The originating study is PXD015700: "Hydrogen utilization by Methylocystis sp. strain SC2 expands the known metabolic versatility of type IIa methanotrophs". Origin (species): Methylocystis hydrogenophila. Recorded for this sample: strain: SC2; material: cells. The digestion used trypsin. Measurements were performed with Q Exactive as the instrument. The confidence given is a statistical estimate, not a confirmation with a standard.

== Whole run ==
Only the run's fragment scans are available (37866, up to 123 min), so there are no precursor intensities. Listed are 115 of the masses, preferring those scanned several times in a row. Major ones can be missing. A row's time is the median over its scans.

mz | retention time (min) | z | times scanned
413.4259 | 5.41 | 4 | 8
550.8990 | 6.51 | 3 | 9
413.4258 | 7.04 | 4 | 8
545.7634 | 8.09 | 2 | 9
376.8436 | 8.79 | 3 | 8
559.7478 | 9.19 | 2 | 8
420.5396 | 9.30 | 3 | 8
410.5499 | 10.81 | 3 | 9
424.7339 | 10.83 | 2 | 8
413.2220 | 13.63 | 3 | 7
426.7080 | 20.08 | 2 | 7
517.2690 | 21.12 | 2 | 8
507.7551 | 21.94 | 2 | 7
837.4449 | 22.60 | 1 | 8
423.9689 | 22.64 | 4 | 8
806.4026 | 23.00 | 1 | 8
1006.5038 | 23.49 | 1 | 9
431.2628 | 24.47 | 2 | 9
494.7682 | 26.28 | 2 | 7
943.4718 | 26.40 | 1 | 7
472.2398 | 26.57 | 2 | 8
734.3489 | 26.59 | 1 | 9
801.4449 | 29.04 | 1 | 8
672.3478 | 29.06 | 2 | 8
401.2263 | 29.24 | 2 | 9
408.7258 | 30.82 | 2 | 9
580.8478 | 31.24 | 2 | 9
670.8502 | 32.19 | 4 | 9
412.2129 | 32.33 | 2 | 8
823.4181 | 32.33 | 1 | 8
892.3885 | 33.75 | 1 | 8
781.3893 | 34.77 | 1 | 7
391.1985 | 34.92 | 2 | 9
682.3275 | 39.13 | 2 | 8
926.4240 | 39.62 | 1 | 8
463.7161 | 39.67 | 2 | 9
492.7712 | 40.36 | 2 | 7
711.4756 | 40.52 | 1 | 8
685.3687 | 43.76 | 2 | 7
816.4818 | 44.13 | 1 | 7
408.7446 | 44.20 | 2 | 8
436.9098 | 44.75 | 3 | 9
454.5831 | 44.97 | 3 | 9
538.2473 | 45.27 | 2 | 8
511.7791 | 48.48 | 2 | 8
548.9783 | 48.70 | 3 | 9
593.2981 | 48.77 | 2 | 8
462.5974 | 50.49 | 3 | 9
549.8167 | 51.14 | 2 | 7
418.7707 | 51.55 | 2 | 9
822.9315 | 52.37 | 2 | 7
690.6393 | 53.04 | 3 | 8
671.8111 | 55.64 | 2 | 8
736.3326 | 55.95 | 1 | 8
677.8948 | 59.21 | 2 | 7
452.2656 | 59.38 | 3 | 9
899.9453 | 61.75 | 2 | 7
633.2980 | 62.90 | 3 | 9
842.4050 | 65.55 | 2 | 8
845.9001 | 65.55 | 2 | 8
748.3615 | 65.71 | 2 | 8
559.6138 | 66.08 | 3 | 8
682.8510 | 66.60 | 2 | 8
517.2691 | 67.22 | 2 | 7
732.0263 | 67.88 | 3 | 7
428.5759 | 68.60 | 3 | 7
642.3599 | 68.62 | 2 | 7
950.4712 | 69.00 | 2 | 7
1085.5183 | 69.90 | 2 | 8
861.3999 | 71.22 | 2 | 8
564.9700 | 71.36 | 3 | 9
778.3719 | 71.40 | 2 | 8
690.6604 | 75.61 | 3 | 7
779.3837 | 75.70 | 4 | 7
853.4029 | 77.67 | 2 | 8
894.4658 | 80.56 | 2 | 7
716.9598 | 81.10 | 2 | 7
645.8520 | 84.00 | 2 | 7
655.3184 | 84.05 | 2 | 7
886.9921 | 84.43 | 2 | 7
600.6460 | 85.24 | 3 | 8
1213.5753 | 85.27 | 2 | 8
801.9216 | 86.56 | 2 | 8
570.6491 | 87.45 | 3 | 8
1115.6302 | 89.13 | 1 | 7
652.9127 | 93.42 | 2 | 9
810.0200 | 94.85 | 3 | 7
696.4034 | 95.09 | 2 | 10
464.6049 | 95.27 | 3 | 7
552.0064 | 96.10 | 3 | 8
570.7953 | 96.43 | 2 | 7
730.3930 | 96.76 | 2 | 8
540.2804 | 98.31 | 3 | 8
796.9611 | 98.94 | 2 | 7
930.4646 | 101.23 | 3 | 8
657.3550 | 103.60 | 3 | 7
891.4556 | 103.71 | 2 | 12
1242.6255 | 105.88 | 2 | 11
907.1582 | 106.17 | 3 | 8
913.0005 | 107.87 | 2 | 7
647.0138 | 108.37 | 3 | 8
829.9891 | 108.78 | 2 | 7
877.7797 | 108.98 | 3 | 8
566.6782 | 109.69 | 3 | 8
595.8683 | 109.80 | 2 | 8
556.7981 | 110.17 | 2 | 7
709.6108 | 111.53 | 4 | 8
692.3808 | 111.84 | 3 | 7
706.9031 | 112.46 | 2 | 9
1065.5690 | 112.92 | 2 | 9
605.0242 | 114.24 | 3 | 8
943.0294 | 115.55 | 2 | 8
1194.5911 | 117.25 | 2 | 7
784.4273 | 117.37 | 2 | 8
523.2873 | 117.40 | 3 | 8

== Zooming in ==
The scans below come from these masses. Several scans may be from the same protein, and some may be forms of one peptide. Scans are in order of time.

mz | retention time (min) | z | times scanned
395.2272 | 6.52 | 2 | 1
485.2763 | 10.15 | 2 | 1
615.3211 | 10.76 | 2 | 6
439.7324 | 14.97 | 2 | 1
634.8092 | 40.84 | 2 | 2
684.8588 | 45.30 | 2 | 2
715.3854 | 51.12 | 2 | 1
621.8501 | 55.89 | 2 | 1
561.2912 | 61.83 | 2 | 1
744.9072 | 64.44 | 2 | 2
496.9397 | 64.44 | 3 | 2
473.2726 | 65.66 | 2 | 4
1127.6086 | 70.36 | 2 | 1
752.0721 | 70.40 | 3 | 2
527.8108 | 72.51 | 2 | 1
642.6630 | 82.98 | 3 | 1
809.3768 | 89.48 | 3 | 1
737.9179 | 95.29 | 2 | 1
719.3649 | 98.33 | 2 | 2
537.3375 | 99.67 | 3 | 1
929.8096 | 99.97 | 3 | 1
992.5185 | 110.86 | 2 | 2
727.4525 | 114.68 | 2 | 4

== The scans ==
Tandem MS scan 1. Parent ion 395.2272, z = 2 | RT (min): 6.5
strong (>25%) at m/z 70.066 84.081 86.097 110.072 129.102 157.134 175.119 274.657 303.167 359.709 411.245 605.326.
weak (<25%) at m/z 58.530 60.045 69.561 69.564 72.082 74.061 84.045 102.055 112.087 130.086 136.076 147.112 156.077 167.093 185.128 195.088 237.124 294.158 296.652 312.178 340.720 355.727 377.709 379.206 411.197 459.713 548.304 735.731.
Matched peaks: y1 +R (175.119), y2 +H (312.178), y3 +V (411.245), y4 +H (548.304), y4²⁺ (274.657), y5 +G (605.326), y5²⁺ (303.167), y6²⁺ +L (359.709), b2 +AL (185.128), b4 +GH (379.206), a2 (157.134), internal GH-CO (167.093), internal GH (195.088), internal GHV (294.158), immonium V (72.082), immonium L/I (86.097), immonium H (110.072), immonium R-NH3 (112.087)
Top hit: ALGHVHR, probability 0.99

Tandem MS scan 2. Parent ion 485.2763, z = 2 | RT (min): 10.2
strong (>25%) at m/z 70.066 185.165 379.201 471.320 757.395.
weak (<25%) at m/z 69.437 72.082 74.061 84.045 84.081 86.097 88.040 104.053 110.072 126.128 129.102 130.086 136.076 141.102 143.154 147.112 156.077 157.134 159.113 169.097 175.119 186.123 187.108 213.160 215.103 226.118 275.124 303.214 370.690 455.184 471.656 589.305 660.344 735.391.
Matched peaks: y1 +R (175.119), y2 +K (303.214), y5 +GND (589.305), y6 +A (660.344), y7 +P (757.395), y7²⁺ (379.201), b2 +VI (213.160), y7-NH3²⁺ (370.690), a2 (185.165), internal PA-CO (141.102), internal PA (169.097), internal PAG (226.118), immonium P (70.066), immonium V (72.082), immonium K-NH3 (84.081), immonium L/I (86.097), immonium D (88.040)
Top hit: VIPAGNDKR, probability 0.80

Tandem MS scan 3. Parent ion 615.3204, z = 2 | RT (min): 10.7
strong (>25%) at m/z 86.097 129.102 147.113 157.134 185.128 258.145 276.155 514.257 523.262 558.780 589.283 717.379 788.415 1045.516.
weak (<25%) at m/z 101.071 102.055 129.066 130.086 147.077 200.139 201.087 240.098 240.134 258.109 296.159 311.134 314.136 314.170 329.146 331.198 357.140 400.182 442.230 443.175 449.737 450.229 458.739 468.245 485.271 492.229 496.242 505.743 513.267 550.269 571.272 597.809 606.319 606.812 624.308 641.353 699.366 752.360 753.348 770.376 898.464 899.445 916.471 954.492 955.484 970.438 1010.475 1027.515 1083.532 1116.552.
Matched peaks: none made
Top hit: unassigned

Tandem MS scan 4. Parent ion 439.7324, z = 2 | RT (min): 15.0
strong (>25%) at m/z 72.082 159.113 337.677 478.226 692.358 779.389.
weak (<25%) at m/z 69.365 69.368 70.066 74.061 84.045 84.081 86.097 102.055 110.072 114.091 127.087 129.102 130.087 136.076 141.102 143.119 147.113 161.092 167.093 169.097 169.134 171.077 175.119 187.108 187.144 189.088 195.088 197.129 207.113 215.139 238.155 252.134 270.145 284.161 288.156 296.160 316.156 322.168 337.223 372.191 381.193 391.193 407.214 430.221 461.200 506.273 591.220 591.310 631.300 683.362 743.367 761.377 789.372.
Matched peaks: y1 +R (175.119), y3 +SE (391.193), y4 +S (478.226), y5 +I (591.310), y5²⁺ (296.160), y6 +T (692.358), y7 +S (779.389), b2 +VS (187.108), b3 +T (288.156), y4-NH3 (461.200), y6-H2O²⁺ (337.677), y7-H2O (761.377), y7-H2O²⁺ (381.193), b2-H2O (169.097), b3-H2O (270.145), a2 (159.113), internal ST-CO (161.092), internal ST-H2O (171.077), internal TI-CO (187.144), internal ST (189.088), internal TI-H2O (197.129), internal TI (215.139), immonium V (72.082), immonium T (74.061), immonium E-H2O (84.045), immonium L/I (86.097), immonium E (102.055)
Top hit: VSTISSER, probability 0.99

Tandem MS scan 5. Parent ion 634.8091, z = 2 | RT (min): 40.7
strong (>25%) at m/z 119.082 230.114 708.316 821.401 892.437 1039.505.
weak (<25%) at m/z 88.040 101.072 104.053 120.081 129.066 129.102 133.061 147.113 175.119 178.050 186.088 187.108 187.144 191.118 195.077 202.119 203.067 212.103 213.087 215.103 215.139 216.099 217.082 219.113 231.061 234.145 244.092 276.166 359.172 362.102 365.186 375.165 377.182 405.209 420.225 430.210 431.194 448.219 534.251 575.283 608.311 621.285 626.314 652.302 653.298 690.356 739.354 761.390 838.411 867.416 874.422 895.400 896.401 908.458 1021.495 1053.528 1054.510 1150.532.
Matched peaks: y1 +R (175.119), y2 +T (276.166), y3 +E (405.209), y4 +E (534.251), y5 +S (621.285), y6 +S (708.316), y7 +I (821.401), y8 +A (892.437), y9 +F (1039.505), b2 +TQ (230.114), b3 +F (377.182), b4 +A (448.219), y8-H2O (874.422), y9-H2O (1021.495), y10-NH3 (1150.532), y10-H2O²⁺ (575.283), b2-H2O (212.103), b2-NH3 (213.087), b3-H2O (359.172), b4-H2O (430.210), b4-NH3 (431.194), a2 (202.119), a4 (420.225), internal FA-CO (191.118), internal SE (217.082), internal FA (219.113), immonium Q (101.072), immonium F (120.081)
Top hit: TQFAISSEETR, probability 0.99

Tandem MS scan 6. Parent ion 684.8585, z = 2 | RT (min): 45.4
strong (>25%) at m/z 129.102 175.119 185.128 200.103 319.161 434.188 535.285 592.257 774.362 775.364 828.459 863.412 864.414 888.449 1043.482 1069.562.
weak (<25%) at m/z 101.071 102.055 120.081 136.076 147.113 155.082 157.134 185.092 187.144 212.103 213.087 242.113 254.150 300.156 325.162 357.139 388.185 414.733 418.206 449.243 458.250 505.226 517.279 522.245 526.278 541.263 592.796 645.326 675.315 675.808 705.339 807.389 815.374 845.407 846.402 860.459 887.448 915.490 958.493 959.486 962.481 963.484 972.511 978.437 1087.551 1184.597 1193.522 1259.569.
Matched peaks: y1 +R (175.119), y3 +QD (418.206), y4 +V (517.279), y7 +PTL (828.459), y7²⁺ (414.733), y8 +S (915.490), y8²⁺ (458.250), y9 +G (972.511), y10 +P (1069.562), y10²⁺ (535.285), y11 +D (1184.597), y11²⁺ (592.796), b2 +LA (185.128), b3 +D (300.156), b6 +PGS (541.263), y8-H2O²⁺ (449.243), y10-H2O²⁺ (526.278), a2 (157.134), internal PGS (242.113), internal DPGS (357.139), immonium Q (101.071)
Top hit: LADPGSPTLVQDR, probability 0.99

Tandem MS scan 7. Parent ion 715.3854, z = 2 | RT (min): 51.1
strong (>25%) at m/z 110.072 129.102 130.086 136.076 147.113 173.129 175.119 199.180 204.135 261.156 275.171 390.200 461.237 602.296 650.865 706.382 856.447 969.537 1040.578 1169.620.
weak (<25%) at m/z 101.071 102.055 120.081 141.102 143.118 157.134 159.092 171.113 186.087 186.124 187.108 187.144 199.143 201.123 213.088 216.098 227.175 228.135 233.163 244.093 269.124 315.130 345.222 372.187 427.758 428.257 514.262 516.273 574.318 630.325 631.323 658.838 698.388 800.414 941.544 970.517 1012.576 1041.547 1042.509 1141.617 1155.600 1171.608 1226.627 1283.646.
Matched peaks: y1 +K (147.113), y2 +G (204.135), y3 +G (261.156), y4 +E (390.200), y5 +A (461.237), y6 +L (574.318), y13²⁺ (650.865), b4 (514.262), b6 +AL (698.388), b8 +SA (856.447), b9 +L (969.537), b10 +A (1040.578), b11 +E (1169.620), b12 +G (1226.627), b13 +G (1283.646), y1-H2O (129.102), y1-NH3 (130.086), y2-H2O (186.124), y2-NH3 (187.108), y4-H2O (372.187), b2-NH3 (269.124), a1 (102.055), a9 (941.544), a10 (1012.576), a11 (1141.617), prec-H2O²⁺ (706.382), internal LS-CO (173.129), internal LS (201.123), internal EGG (244.093), internal AEGG (315.130)
Top hit: ERVEALSALAEGGK, probability 0.99

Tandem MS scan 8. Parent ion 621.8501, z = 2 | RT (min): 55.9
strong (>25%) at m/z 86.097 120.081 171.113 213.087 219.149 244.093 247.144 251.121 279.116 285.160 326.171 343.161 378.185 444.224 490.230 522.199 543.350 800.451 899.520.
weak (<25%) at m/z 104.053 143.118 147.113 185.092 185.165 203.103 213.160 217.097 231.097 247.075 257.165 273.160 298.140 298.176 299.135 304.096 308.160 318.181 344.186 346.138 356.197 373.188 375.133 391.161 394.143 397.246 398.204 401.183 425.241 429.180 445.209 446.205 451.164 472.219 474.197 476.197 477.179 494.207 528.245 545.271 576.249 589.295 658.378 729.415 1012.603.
Matched peaks: y1 +K (147.113), y5 (543.350), y6 +D (658.378), y7 +A (729.415), y8 +A (800.451), y9 +V (899.520), y10 +I (1012.603), b2 +ET (231.097), b3 +I (344.186), b2-H2O (213.087), b3-H2O (326.171), b4-H2O (425.241), a2 (203.103), internal PSI (298.176), internal PSIV (397.246), immonium L/I (86.097)
Top hit: ETIVAADPSIVK, probability 0.99

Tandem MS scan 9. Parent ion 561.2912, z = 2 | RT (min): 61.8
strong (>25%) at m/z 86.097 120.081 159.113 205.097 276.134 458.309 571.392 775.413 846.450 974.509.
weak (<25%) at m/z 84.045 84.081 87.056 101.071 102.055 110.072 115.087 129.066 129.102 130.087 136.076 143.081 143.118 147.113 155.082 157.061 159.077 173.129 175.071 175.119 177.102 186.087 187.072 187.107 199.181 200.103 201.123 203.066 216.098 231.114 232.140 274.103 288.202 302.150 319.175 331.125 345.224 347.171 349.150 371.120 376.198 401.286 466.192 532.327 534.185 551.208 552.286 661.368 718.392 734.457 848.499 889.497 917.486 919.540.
Matched peaks: y1 +R (175.119), y2 +I (288.202), y3 +L (401.286), y4 +M (532.327), y5 +E (661.368), y6 +G (718.392), y7 +G (775.413), y8 +A (846.450), y9 +A (917.486), y10 +G (974.509), b2 +FG (205.097), b3 +A (276.134), b4 +A (347.171), a2 (177.102), a4 (319.175), prec-H2O²⁺ (552.286), internal GA-CO (101.071), internal AA-CO (115.087), internal GA (129.066), internal AA (143.081), internal GE-CO (159.077), internal AGG (186.087), internal GE (187.072), internal GAA (200.103), immonium E-H2O (84.045), immonium L/I (86.097), immonium E (102.055), immonium F (120.081)
Top hit: FGAAGGEMLIR, probability 0.99
Further peaks fit a co-eluting peptide: SDANYLIIGR, 2+, precursor 561.30. Ions: b2 (203.066), y2 (232.140), b3 (274.103), y3 (345.224), y4 (458.309), b5 (551.208), y5 (571.392), y6 (734.457), y7 (848.499), y8 (919.540)

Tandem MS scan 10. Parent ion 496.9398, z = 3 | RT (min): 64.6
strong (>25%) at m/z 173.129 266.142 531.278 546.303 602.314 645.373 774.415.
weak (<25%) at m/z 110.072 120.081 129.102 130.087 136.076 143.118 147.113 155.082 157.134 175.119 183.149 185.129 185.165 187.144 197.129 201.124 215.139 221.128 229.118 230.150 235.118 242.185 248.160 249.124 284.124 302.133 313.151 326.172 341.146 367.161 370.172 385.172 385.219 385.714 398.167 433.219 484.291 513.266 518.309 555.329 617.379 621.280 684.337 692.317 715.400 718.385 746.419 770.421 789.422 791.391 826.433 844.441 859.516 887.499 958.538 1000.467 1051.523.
Matched peaks: y1 +K (147.113), y2 +T (248.160), y5 +PGE (531.278), y5²⁺ (266.142), y6 +A (602.314), y7 +I (715.400), y8 +E (844.441), b3 +RFE (433.219), b4 +L (546.303), b5 +V (645.373), b6 +E (774.415), b7 +I (887.499), b8 +A (958.538), y1-H2O (129.102), y1-NH3 (130.087), y2-H2O (230.150), y5-H2O (513.266), y8-H2O (826.433), a4 (518.309), a5 (617.379), a6 (746.419), internal PG (155.082), internal IA-CO (157.134), internal IA (185.129), internal VE-CO (201.124), internal VE (229.118), internal PGE (284.124), internal PGET (385.172), immonium F (120.081)
Top hit: RFELVEIAPGETK, probability 0.99

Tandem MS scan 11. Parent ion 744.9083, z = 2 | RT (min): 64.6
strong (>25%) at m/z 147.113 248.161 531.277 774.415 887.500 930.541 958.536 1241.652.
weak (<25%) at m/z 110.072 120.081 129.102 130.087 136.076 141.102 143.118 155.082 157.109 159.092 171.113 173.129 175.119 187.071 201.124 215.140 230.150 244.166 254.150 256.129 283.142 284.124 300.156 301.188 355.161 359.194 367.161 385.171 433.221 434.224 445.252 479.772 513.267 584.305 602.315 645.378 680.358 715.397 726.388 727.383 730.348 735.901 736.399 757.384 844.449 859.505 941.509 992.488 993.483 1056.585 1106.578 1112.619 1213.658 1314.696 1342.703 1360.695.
Same neutral mass as scan 10, in a different charge state and at about the same time. Recurring here: scan 10's b7, b8, y1, y2, y5, y6, y7 and y8.
Matched peaks: y1 +K (147.113), y2 +T (248.161), y4 +GE (434.224), y5 +P (531.277), y6 +A (602.315), y7 +I (715.397), y8 +E (844.449), y10 +LV (1056.585), b3 +RFE (433.221), b5 +LV (645.378), b6 +E (774.415), b7 +I (887.500), b8 +A (958.536), b8²⁺ (479.772), b10 +PG (1112.619), b11 +E (1241.652), b12 +T (1342.703), y1-H2O (129.102), y1-NH3 (130.087), y2-H2O (230.150), y3-H2O (359.194), y5-H2O (513.267), y6-H2O (584.305), y12-H2O (1314.696), b6-NH3 (757.384), b8-NH3 (941.509), a7 (859.505), a8 (930.541), a11 (1213.658), prec-H2O²⁺ (735.901), prec-NH3²⁺ (736.399), internal PG (155.082), internal GE (187.071), internal PGE (284.124), internal APGE (355.161), internal PGET (385.171), immonium F (120.081)
Top hit: RFELVEIAPGETK, probability 0.99

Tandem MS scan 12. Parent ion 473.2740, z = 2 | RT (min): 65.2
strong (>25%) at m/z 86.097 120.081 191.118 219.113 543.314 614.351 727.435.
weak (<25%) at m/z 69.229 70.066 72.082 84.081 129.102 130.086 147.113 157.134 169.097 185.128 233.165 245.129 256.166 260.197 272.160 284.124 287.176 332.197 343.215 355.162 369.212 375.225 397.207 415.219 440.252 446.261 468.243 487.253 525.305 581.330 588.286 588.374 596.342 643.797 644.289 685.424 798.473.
Matched peaks: y1 +K (147.113), y2 +L (260.197), y3 +D (375.225), y4 +A (446.261), y5 +P (543.314), y5²⁺ (272.160), y6 +A (614.351), y7 +L (727.435), y8 +A (798.473), b2 +FA (219.113), b3 +L (332.197), y1-H2O (129.102), y1-NH3 (130.086), y5-H2O (525.305), y6-H2O (596.342), a2 (191.118), internal AL-CO (157.134), internal AP (169.097), internal AL (185.128), internal ALA (256.166), internal PAD (284.124), internal APAD (355.162), internal PADL (397.207), immonium P (70.066), immonium K-NH3 (84.081), immonium L/I (86.097), immonium F (120.081)
Top hit: FALAPADLK, probability 0.99

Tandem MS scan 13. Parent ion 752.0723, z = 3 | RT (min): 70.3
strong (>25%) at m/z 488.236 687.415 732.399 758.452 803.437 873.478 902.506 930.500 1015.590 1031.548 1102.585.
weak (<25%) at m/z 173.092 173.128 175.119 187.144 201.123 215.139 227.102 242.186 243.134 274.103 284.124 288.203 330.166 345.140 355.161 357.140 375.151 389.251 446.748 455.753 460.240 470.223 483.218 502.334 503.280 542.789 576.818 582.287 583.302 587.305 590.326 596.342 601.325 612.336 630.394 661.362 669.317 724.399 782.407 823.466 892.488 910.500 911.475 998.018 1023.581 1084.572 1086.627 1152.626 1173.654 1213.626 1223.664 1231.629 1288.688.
Matched peaks: y1 +R (175.119), y2 +L (288.203), y3 +T (389.251), y4 +L (502.334), y5 +Q (630.394), y6 +G (687.415), y7 +A (758.452), y8 +D (873.478), y9 +G (930.500), y10 +T (1031.548), y11 +A (1102.585), y12 +E (1231.629), b2 +KL (242.186), b6 (596.342), b7 +Q (724.399), b8 +V (823.466), b9 +S (910.500), b9²⁺ (455.753), b10 +L (1023.581), b11 +E (1152.626), b11²⁺ (576.818), b12 +A (1223.664), b12²⁺ (612.336), y11-H2O (1084.572), y11-H2O²⁺ (542.789), y12-H2O (1213.626), y20-H2O²⁺ (998.018), b9-H2O (892.488), b9-H2O²⁺ (446.748), internal AT (173.092), internal SL-CO (173.128), internal SL (201.123), internal PE (227.102), internal LE (243.134), internal TGD (274.103), internal PEG (284.124), internal ATGD (345.140), internal PEGA (355.161), internal PEGAQ (483.218), internal PEGAQV (582.287)
Top hit: KLPEGAQVSLEATGDAGQLTLR, probability 0.99
Further peaks fit a co-eluting peptide: ITDSAIVAAATLSNR, 2+, precursor 751.91. Ions: b2 (215.139), b3 (330.166), b5 (488.236), y5 (590.326), y6 (661.362), y7 (732.399), y8 (803.437), y9 (902.506), y10 (1015.590), y11 (1086.627), y12 (1173.654), y13 (1288.688)

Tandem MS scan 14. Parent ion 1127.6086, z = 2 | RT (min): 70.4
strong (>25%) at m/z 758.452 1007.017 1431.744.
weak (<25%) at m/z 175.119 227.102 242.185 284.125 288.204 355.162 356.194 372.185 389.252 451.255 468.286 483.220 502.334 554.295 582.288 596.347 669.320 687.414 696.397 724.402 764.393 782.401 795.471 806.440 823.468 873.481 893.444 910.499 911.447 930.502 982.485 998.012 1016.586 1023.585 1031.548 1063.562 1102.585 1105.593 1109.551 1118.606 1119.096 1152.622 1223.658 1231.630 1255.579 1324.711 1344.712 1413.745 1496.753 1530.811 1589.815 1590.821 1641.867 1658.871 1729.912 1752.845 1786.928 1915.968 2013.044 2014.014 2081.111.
The same neutral mass as scan 13, at another charge and at about the same time. Shared peaks include that scan's y4, y6, y7, y8, y9, y10, y11 and y12.
Matched peaks: y1 +R (175.119), y2 +L (288.204), y3 +T (389.252), y4 +L (502.334), y6 +GQ (687.414), y7 +A (758.452), y8 +D (873.481), y9 +G (930.502), y10 +T (1031.548), y11 +A (1102.585), y12 +E (1231.630), y13 +L (1344.712), y14 +S (1431.744), y15 +V (1530.811), y16 +Q (1658.871), y17 +A (1729.912), y18 +G (1786.928), y19 +E (1915.968), y20 +P (2013.044), y20²⁺ (1007.017), y21²⁺ +L (1063.562), b2 +KL (242.185), b4 +PE (468.286), b6 +GA (596.347), b7 +Q (724.402), b8 +V (823.468), b9 +S (910.499), b10 +L (1023.585), b11 +E (1152.622), b12 +A (1223.658), b13 +T (1324.711), b15 +GD (1496.753), y14-H2O (1413.745), y20-H2O²⁺ (998.012), b4-NH3 (451.255), b8-NH3 (806.440), a8 (795.471), prec-H2O²⁺ (1118.606), prec-NH3²⁺ (1119.096), internal PE (227.102), internal PEG (284.125), internal PEGA (355.162), internal GAQV (356.194), internal PEGAQ (483.220), internal PEGAQV (582.288)
Top hit: KLPEGAQVSLEATGDAGQLTLR, probability 0.99

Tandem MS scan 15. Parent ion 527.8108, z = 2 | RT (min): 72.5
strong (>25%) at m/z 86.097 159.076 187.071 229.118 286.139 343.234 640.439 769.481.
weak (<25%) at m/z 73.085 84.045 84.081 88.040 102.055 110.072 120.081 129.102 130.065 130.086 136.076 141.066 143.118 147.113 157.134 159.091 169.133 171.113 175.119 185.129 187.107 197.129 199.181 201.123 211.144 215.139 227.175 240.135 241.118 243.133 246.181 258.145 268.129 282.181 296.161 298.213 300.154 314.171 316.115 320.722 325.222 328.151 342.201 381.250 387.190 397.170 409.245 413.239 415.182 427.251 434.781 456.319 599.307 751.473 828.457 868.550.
Matched peaks: y1 +K (147.113), y2 +V (246.181), y3 +P (343.234), y4 +L (456.319), y6 +IA (640.439), y6²⁺ (320.722), y7 +E (769.481), y8 +V (868.550), y8²⁺ (434.781), b2 +DA (187.071), b3 +V (286.139), b4 +E (415.182), b6 +IA (599.307), y1-H2O (129.102), y1-NH3 (130.086), y3-H2O (325.222), y7-H2O (751.473), b3-H2O (268.129), b4-H2O (397.170), a1 (88.040), a2 (159.076), a3 (258.145), a4 (387.190), internal AV-CO (143.118), internal IA-CO (157.134), internal PV-CO (169.133), internal AV (171.113), internal IA (185.129), internal PV (197.129), internal VE-CO (201.123), internal LP (211.144), internal EI-CO (215.139), internal VE (229.118), internal EI (243.133), internal ALP (282.181), internal EIA-H2O (296.161), internal IAL (298.213), internal AVE (300.154), internal EIA (314.171), internal VEI (342.201), internal ALPV (381.250), internal AVEI (413.239), immonium E-H2O (84.045), immonium K-NH3 (84.081), immonium L/I (86.097), immonium E (102.055)
Top hit: DAVEIALPVK, probability 0.99

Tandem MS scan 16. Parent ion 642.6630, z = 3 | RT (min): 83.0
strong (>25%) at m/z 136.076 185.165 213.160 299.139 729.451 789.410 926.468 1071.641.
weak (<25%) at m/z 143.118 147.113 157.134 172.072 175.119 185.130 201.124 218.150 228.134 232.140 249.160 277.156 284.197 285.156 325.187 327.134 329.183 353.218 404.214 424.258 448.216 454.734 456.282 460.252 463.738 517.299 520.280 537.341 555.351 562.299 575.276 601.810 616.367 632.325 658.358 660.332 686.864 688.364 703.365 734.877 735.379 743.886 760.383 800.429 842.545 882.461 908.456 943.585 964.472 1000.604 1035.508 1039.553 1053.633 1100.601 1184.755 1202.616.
Matched peaks: y1 +R (175.119), y2 +G (232.140), y4 +VE (460.252), y5 +D (575.276), y6 +L (688.364), y7 +T (789.410), y8 +H (926.468), y8²⁺ (463.738), y9 +L (1039.553), y9²⁺ (520.280), y10 +Y (1202.616), y10²⁺ (601.810), y11²⁺ +I (658.358), y12²⁺ +G (686.864), y13²⁺ +N (743.886), y14²⁺ +L (800.429), b2 +YY (327.134), y8-H2O (908.456), y8-H2O²⁺ (454.734), y13-H2O²⁺ (734.877), y13-NH3²⁺ (735.379), a2 (299.139), internal NG (172.072), internal LN (228.134), internal YL-CO (249.160), internal YL (277.156), internal LNG (285.156), internal YLNG (448.216), immonium Y (136.076)
Top hit: YYLNGIYLHTLDVEGR, probability 0.99

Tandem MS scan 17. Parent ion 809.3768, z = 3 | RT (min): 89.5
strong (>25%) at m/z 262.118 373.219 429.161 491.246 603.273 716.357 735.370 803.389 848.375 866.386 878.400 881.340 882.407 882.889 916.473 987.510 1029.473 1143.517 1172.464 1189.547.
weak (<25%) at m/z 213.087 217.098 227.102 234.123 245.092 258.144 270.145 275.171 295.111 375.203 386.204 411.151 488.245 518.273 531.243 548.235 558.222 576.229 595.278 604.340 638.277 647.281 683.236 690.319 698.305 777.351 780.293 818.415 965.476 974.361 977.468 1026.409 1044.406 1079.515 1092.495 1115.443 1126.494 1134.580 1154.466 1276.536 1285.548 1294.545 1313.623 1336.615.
Matched peaks: y4 (518.273), y6 +GD (690.319), y7 +S (777.351), y8 +T (878.400), y9 +V (977.468), y10 +D (1092.495), y11 +P (1189.547), y11²⁺ (595.278), y12 +F (1336.615), y16²⁺ (882.889), b2 +FN (262.118), b3 +L (375.203), b2-NH3 (245.092), a2 (234.123), internal PESD (429.161), internal PESDF (576.229)
Top hit: FNLSSLPESDFPDVTSGDFSHK, probability 0.99
Further peaks fit a co-eluting peptide: TPHDEWDYAGINFM[Oxidation]MLSEQK, 3+, precursor 810.02. Ions: y2 (275.171), y4 (491.246), y6 (735.370), b7 (881.340), y7 (882.407), y8 (1029.473), b8 (1044.406), b9 (1115.443), y9 (1143.517), b10 (1172.464), b11 (1285.548), y11 (1313.623)

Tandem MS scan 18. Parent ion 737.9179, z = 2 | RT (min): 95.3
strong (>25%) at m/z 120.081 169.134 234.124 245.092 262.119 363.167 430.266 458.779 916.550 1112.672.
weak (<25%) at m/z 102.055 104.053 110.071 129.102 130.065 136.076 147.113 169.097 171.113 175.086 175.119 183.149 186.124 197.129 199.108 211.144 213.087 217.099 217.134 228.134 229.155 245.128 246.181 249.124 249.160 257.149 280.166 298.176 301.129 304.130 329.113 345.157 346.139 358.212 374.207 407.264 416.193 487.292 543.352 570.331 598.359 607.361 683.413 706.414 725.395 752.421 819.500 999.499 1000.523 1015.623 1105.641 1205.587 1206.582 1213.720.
Matched peaks: y1 +K (147.113), y2 +V (246.181), y4 +PS (430.266), y5 +L (543.352), y6 +Y (706.414), y7 +I (819.500), y8 +P (916.550), y8²⁺ (458.779), y9 +V (1015.623), y10 +P (1112.672), y11 +T (1213.720), y11²⁺ (607.361), b2 +NF (262.119), b3 +T (363.167), y1-H2O (129.102), y2-NH3 (229.155), y11-H2O²⁺ (598.359), b2-NH3 (245.092), b3-H2O (345.157), b3-NH3 (346.139), a2 (234.124), internal PV-CO (169.134), internal TP-CO (171.113), internal PI-CO (183.149), internal PV (197.129), internal TP (199.108), internal PI (211.144), internal FT (249.124), internal TPV-H2O (280.166), internal TPV (298.176), internal PIY (374.207), internal PVPI (407.264), internal PIYL (487.292), internal PVPIY (570.331), internal PVPIYL (683.413), immonium F (120.081), immonium Y (136.076)
Top hit: NFTPVPIYLPSVK, probability 0.99

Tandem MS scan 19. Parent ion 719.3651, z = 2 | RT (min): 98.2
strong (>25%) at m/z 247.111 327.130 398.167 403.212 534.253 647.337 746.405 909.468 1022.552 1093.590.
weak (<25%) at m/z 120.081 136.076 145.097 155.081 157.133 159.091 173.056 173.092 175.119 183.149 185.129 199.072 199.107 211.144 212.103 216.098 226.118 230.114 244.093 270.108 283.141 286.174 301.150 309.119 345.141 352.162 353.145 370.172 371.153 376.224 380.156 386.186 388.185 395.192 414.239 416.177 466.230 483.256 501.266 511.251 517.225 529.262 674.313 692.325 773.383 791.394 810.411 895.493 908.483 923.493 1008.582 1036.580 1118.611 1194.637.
Matched peaks: y1 +R (175.119), y3 +PM (403.212), y4 +M (534.253), y5 +L (647.337), y6 +V (746.405), y7 +Y (909.468), y8 +L (1022.552), y9 +A (1093.590), y10 +T (1194.637), b2 +DG (173.056), b3 +A (244.093), b4 +T (345.141), b5 +A (416.177), b6 +L (529.262), b7 +Y (692.325), b8 +V (791.394), y3-NH3 (386.186), y4-NH3 (517.225), b4-H2O (327.130), b5-H2O (398.167), b6-H2O (511.251), b7-H2O (674.313), b8-H2O (773.383), a3 (216.098), a5 (388.185), a6 (501.266), internal AT-CO (145.097), internal AT-H2O (155.081), internal AL-CO (157.133), internal AT (173.092), internal AL (185.129), internal GAT-H2O (212.103), internal GAT (230.114), internal TAL (286.174), internal GATA (301.150), internal LYV (376.224), immonium Y (136.076)
Top hit: DGATALYVLMPMR, probability 0.99

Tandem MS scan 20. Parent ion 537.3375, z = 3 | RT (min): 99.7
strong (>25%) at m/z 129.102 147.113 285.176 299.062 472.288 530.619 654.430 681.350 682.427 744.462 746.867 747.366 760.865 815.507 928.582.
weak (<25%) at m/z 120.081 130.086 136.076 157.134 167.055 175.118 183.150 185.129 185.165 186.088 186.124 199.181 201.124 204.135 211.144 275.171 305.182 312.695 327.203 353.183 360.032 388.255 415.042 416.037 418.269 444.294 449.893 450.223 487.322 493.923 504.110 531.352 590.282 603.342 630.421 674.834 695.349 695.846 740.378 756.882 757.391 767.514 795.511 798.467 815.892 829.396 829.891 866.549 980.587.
Matched peaks: y1 +K (147.113), y3 +SA (305.182), y4 +L (418.269), y5 +L (531.352), y6 +V (630.421), y7 +N (744.462), y8 +A (815.507), y9 +L (928.582), b4 (472.288), b5²⁺ +P (285.176), b6 +I (682.427), b7 +L (795.511), b8 +A (866.549), b9 +N (980.587), y1-H2O (129.102), y1-NH3 (130.086), y2-NH3 (201.124), y8-NH3 (798.467), a4 (444.294), a6 (654.430), a7 (767.514), internal LA-CO (157.134), internal IP-CO (183.150), internal LA (185.129), internal AN (186.088), internal IP (211.144), internal NVL (327.203)
Top hit: RTTIPILANVLLSAK, probability 0.99

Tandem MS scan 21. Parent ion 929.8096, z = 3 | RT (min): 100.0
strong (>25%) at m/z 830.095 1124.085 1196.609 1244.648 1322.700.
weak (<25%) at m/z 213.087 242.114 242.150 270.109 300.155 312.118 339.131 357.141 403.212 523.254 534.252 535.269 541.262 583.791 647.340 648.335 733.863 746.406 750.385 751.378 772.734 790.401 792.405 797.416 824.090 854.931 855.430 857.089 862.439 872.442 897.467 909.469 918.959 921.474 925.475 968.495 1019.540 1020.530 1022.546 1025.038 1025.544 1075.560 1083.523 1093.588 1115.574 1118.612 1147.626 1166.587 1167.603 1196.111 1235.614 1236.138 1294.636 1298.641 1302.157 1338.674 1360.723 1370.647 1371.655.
Against scan 19, the neutral mass is about 1349.69 Da heavier. Shared peaks include scan 19's y3, y4, y5, y6, y7, y8 and y9.
Matched peaks: y3 +PMR (403.212), y4 +M (534.252), y5 +L (647.340), y6 +V (746.406), y7 +Y (909.469), y8 +L (1022.546), y9 +A (1093.588), y12 +GAT (1322.700), y14²⁺ +RD (797.416), y15²⁺ +D (854.931), y16²⁺ +Q (918.959), y17²⁺ +V (968.495), y18²⁺ +L (1025.038), y19²⁺ +T (1075.560), y20²⁺ +P (1124.085), y21²⁺ +S (1167.603), y22²⁺ +G (1196.111), y23²⁺ +P (1244.648), y23³⁺ (830.095), y24²⁺ +D (1302.157), b3 +LAD (300.155), b6 +PGS (541.262), y20-NH3²⁺ (1115.574), b6-H2O (523.254), b25-NH3²⁺ (1298.641), internal DP (213.087), internal PGS (242.114), internal DPG (270.109), internal DPGS (357.141), y15²⁺ 13C (855.430), y18²⁺ 13C (1025.544), y22²⁺ 13C (1196.609)
Top hit: LADPGSPTLVQDRDGATALYVLMPMR, probability 0.99

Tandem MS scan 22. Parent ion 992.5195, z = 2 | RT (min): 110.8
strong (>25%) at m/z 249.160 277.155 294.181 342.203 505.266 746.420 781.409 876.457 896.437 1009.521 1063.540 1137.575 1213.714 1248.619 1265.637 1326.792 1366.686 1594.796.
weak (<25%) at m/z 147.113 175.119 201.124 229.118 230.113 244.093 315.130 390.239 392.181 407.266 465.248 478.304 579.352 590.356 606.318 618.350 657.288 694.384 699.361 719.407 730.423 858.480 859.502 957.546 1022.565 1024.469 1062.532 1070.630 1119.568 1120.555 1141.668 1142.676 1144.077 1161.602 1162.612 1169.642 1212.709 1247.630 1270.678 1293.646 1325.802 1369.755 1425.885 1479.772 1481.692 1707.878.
Matched peaks: y1 +K (147.113), y2 +F (294.181), y3 +L (407.266), y4 +A (478.304), y5 +T (579.352), y6 +D (694.384), y7 +S (781.409), y8 +D (896.437), y9 +L (1009.521), y10 +Q (1137.575), y11 +Q (1265.637), y12 +T (1366.686), y13 +I (1479.772), y14 +D (1594.796), y15 +L (1707.878), b2 +YL (277.155), b3 +L (390.239), b4 +D (505.266), b5 +I (618.350), y10-H2O (1119.568), y10-NH3 (1120.555), y11-H2O (1247.630), y11-NH3 (1248.619), a2 (249.160), a5 (590.356), internal LD-CO (201.124), internal LD (229.118), internal TQ (230.113), internal LLD (342.203)
Top hit: YLLDITQQLDSDTALFK, probability 0.99

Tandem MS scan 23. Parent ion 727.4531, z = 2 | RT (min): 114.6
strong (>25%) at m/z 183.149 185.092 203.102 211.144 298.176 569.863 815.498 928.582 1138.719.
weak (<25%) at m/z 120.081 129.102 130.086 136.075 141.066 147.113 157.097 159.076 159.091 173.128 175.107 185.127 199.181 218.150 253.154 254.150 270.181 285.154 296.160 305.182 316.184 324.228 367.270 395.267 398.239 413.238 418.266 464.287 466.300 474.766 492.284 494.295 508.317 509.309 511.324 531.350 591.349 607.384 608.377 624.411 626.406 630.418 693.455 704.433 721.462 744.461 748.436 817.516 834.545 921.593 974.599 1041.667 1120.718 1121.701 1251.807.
Against scan 20, this peptide measures about 156.10 Da lighter. Recurring here: that scan's y1, y3, y4, y5, y6, y7, y8 and y9. Moved by the same mass: that scan's b4 to 316.184 (b3 here).
Matched peaks: y1 +K (147.113), y2 +A (218.150), y3 +S (305.182), y4 +L (418.266), y5 +L (531.350), y6 +V (630.418), y7 +N (744.461), y8 +A (815.498), y9 +L (928.582), y10 +I (1041.667), y11 +P (1138.719), y11²⁺ (569.863), y12 +I (1251.807), y12²⁺ (626.406), b2 +TT (203.102), b3 +I (316.184), b4 +P (413.238), y1-H2O (129.102), y1-NH3 (130.086), y11-H2O (1120.718), y11-NH3 (1121.701), b2-H2O (185.092), b3-H2O (298.176), b5-H2O (508.317), a2 (175.107), internal SA-H2O (141.066), internal SA (159.076), internal IP-CO (183.149), internal LA (185.127), internal IP (211.144), internal ANV (285.154), internal IPI (324.228), internal PILA (395.267), internal LANV (398.239), internal PILAN (509.309), internal PILANV (608.377)
Top hit: TTIPILANVLLSAK, probability 0.99

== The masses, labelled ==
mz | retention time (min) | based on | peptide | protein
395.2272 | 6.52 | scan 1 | ALGHVHR | Beta sliding clamp (A0ABX6EIX3)
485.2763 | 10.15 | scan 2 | VIPAGNDKR (uncertain) | Beta sliding clamp (A0ABX6EIX3), if the peptide is right
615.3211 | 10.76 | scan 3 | not assigned | -
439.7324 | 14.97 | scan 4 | VSTISSER | Beta sliding clamp (A0ABX6EIX3)
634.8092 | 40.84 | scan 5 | TQFAISSEETR | Beta sliding clamp (A0ABX6EIX3)
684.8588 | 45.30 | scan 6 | LADPGSPTLVQDR | Beta sliding clamp (A0ABX6EIX3)
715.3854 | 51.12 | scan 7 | ERVEALSALAEGGK | Alpha-2-macroglobulin (A0A3G8M620)
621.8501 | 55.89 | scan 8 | ETIVAADPSIVK | Alpha-2-macroglobulin (A0A3G8M620)
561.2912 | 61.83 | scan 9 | FGAAGGEMLIR | Alpha-2-macroglobulin (A0A3G8M620)
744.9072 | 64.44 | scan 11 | RFELVEIAPGETK | Alpha-2-macroglobulin (A0A3G8M620)
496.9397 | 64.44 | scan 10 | RFELVEIAPGETK | Alpha-2-macroglobulin (A0A3G8M620)
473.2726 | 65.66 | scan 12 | FALAPADLK | Beta sliding clamp (A0ABX6EIX3)
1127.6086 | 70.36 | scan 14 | KLPEGAQVSLEATGDAGQLTLR | Beta sliding clamp (A0ABX6EIX3)
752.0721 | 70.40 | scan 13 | KLPEGAQVSLEATGDAGQLTLR | Beta sliding clamp (A0ABX6EIX3)
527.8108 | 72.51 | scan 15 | DAVEIALPVK | Alpha-2-macroglobulin (A0A3G8M620)
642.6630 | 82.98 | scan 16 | YYLNGIYLHTLDVEGR | Beta sliding clamp (A0ABX6EIX3)
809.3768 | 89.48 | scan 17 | FNLSSLPESDFPDVTSGDFSHK | Beta sliding clamp (A0ABX6EIX3)
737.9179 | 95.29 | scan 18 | NFTPVPIYLPSVK | Alpha-2-macroglobulin (A0A3G8M620)
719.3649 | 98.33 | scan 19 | DGATALYVLMPMR | Beta sliding clamp (A0ABX6EIX3)
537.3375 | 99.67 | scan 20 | RTTIPILANVLLSAK | Beta sliding clamp (A0ABX6EIX3)
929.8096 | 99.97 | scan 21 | LADPGSPTLVQDRDGATALYVLMPMR | Beta sliding clamp (A0ABX6EIX3)
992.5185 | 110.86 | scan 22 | YLLDITQQLDSDTALFK | Beta sliding clamp (A0ABX6EIX3)
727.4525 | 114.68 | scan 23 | TTIPILANVLLSAK | Beta sliding clamp (A0ABX6EIX3)

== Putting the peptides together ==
- Scans 1, 4, 5, 6, 12, 13, 14, 16, 17, 19, 20, 21, 22 and 23: 13 peptides of Beta sliding clamp (F7D13_08615, A0ABX6EIX3, Methylocystis rosea). These scans cover residues 13-19, 24-38, 80-101, 107-137, 143-169, 276-283 and 329-371 of its 372 residues. Scan 2 may belong here too.
- Scans 7, 8, 9, 10, 11, 15 and 18: 6 peptides of Alpha-2-macroglobulin (EHO51_11575, A0A3G8M620, Methylocystis rosea). These scans cover residues 1254-1266, 1299-1309, 1402-1411, 1419-1431, 1448-1459 and 1586-1599 of its 1949 residues.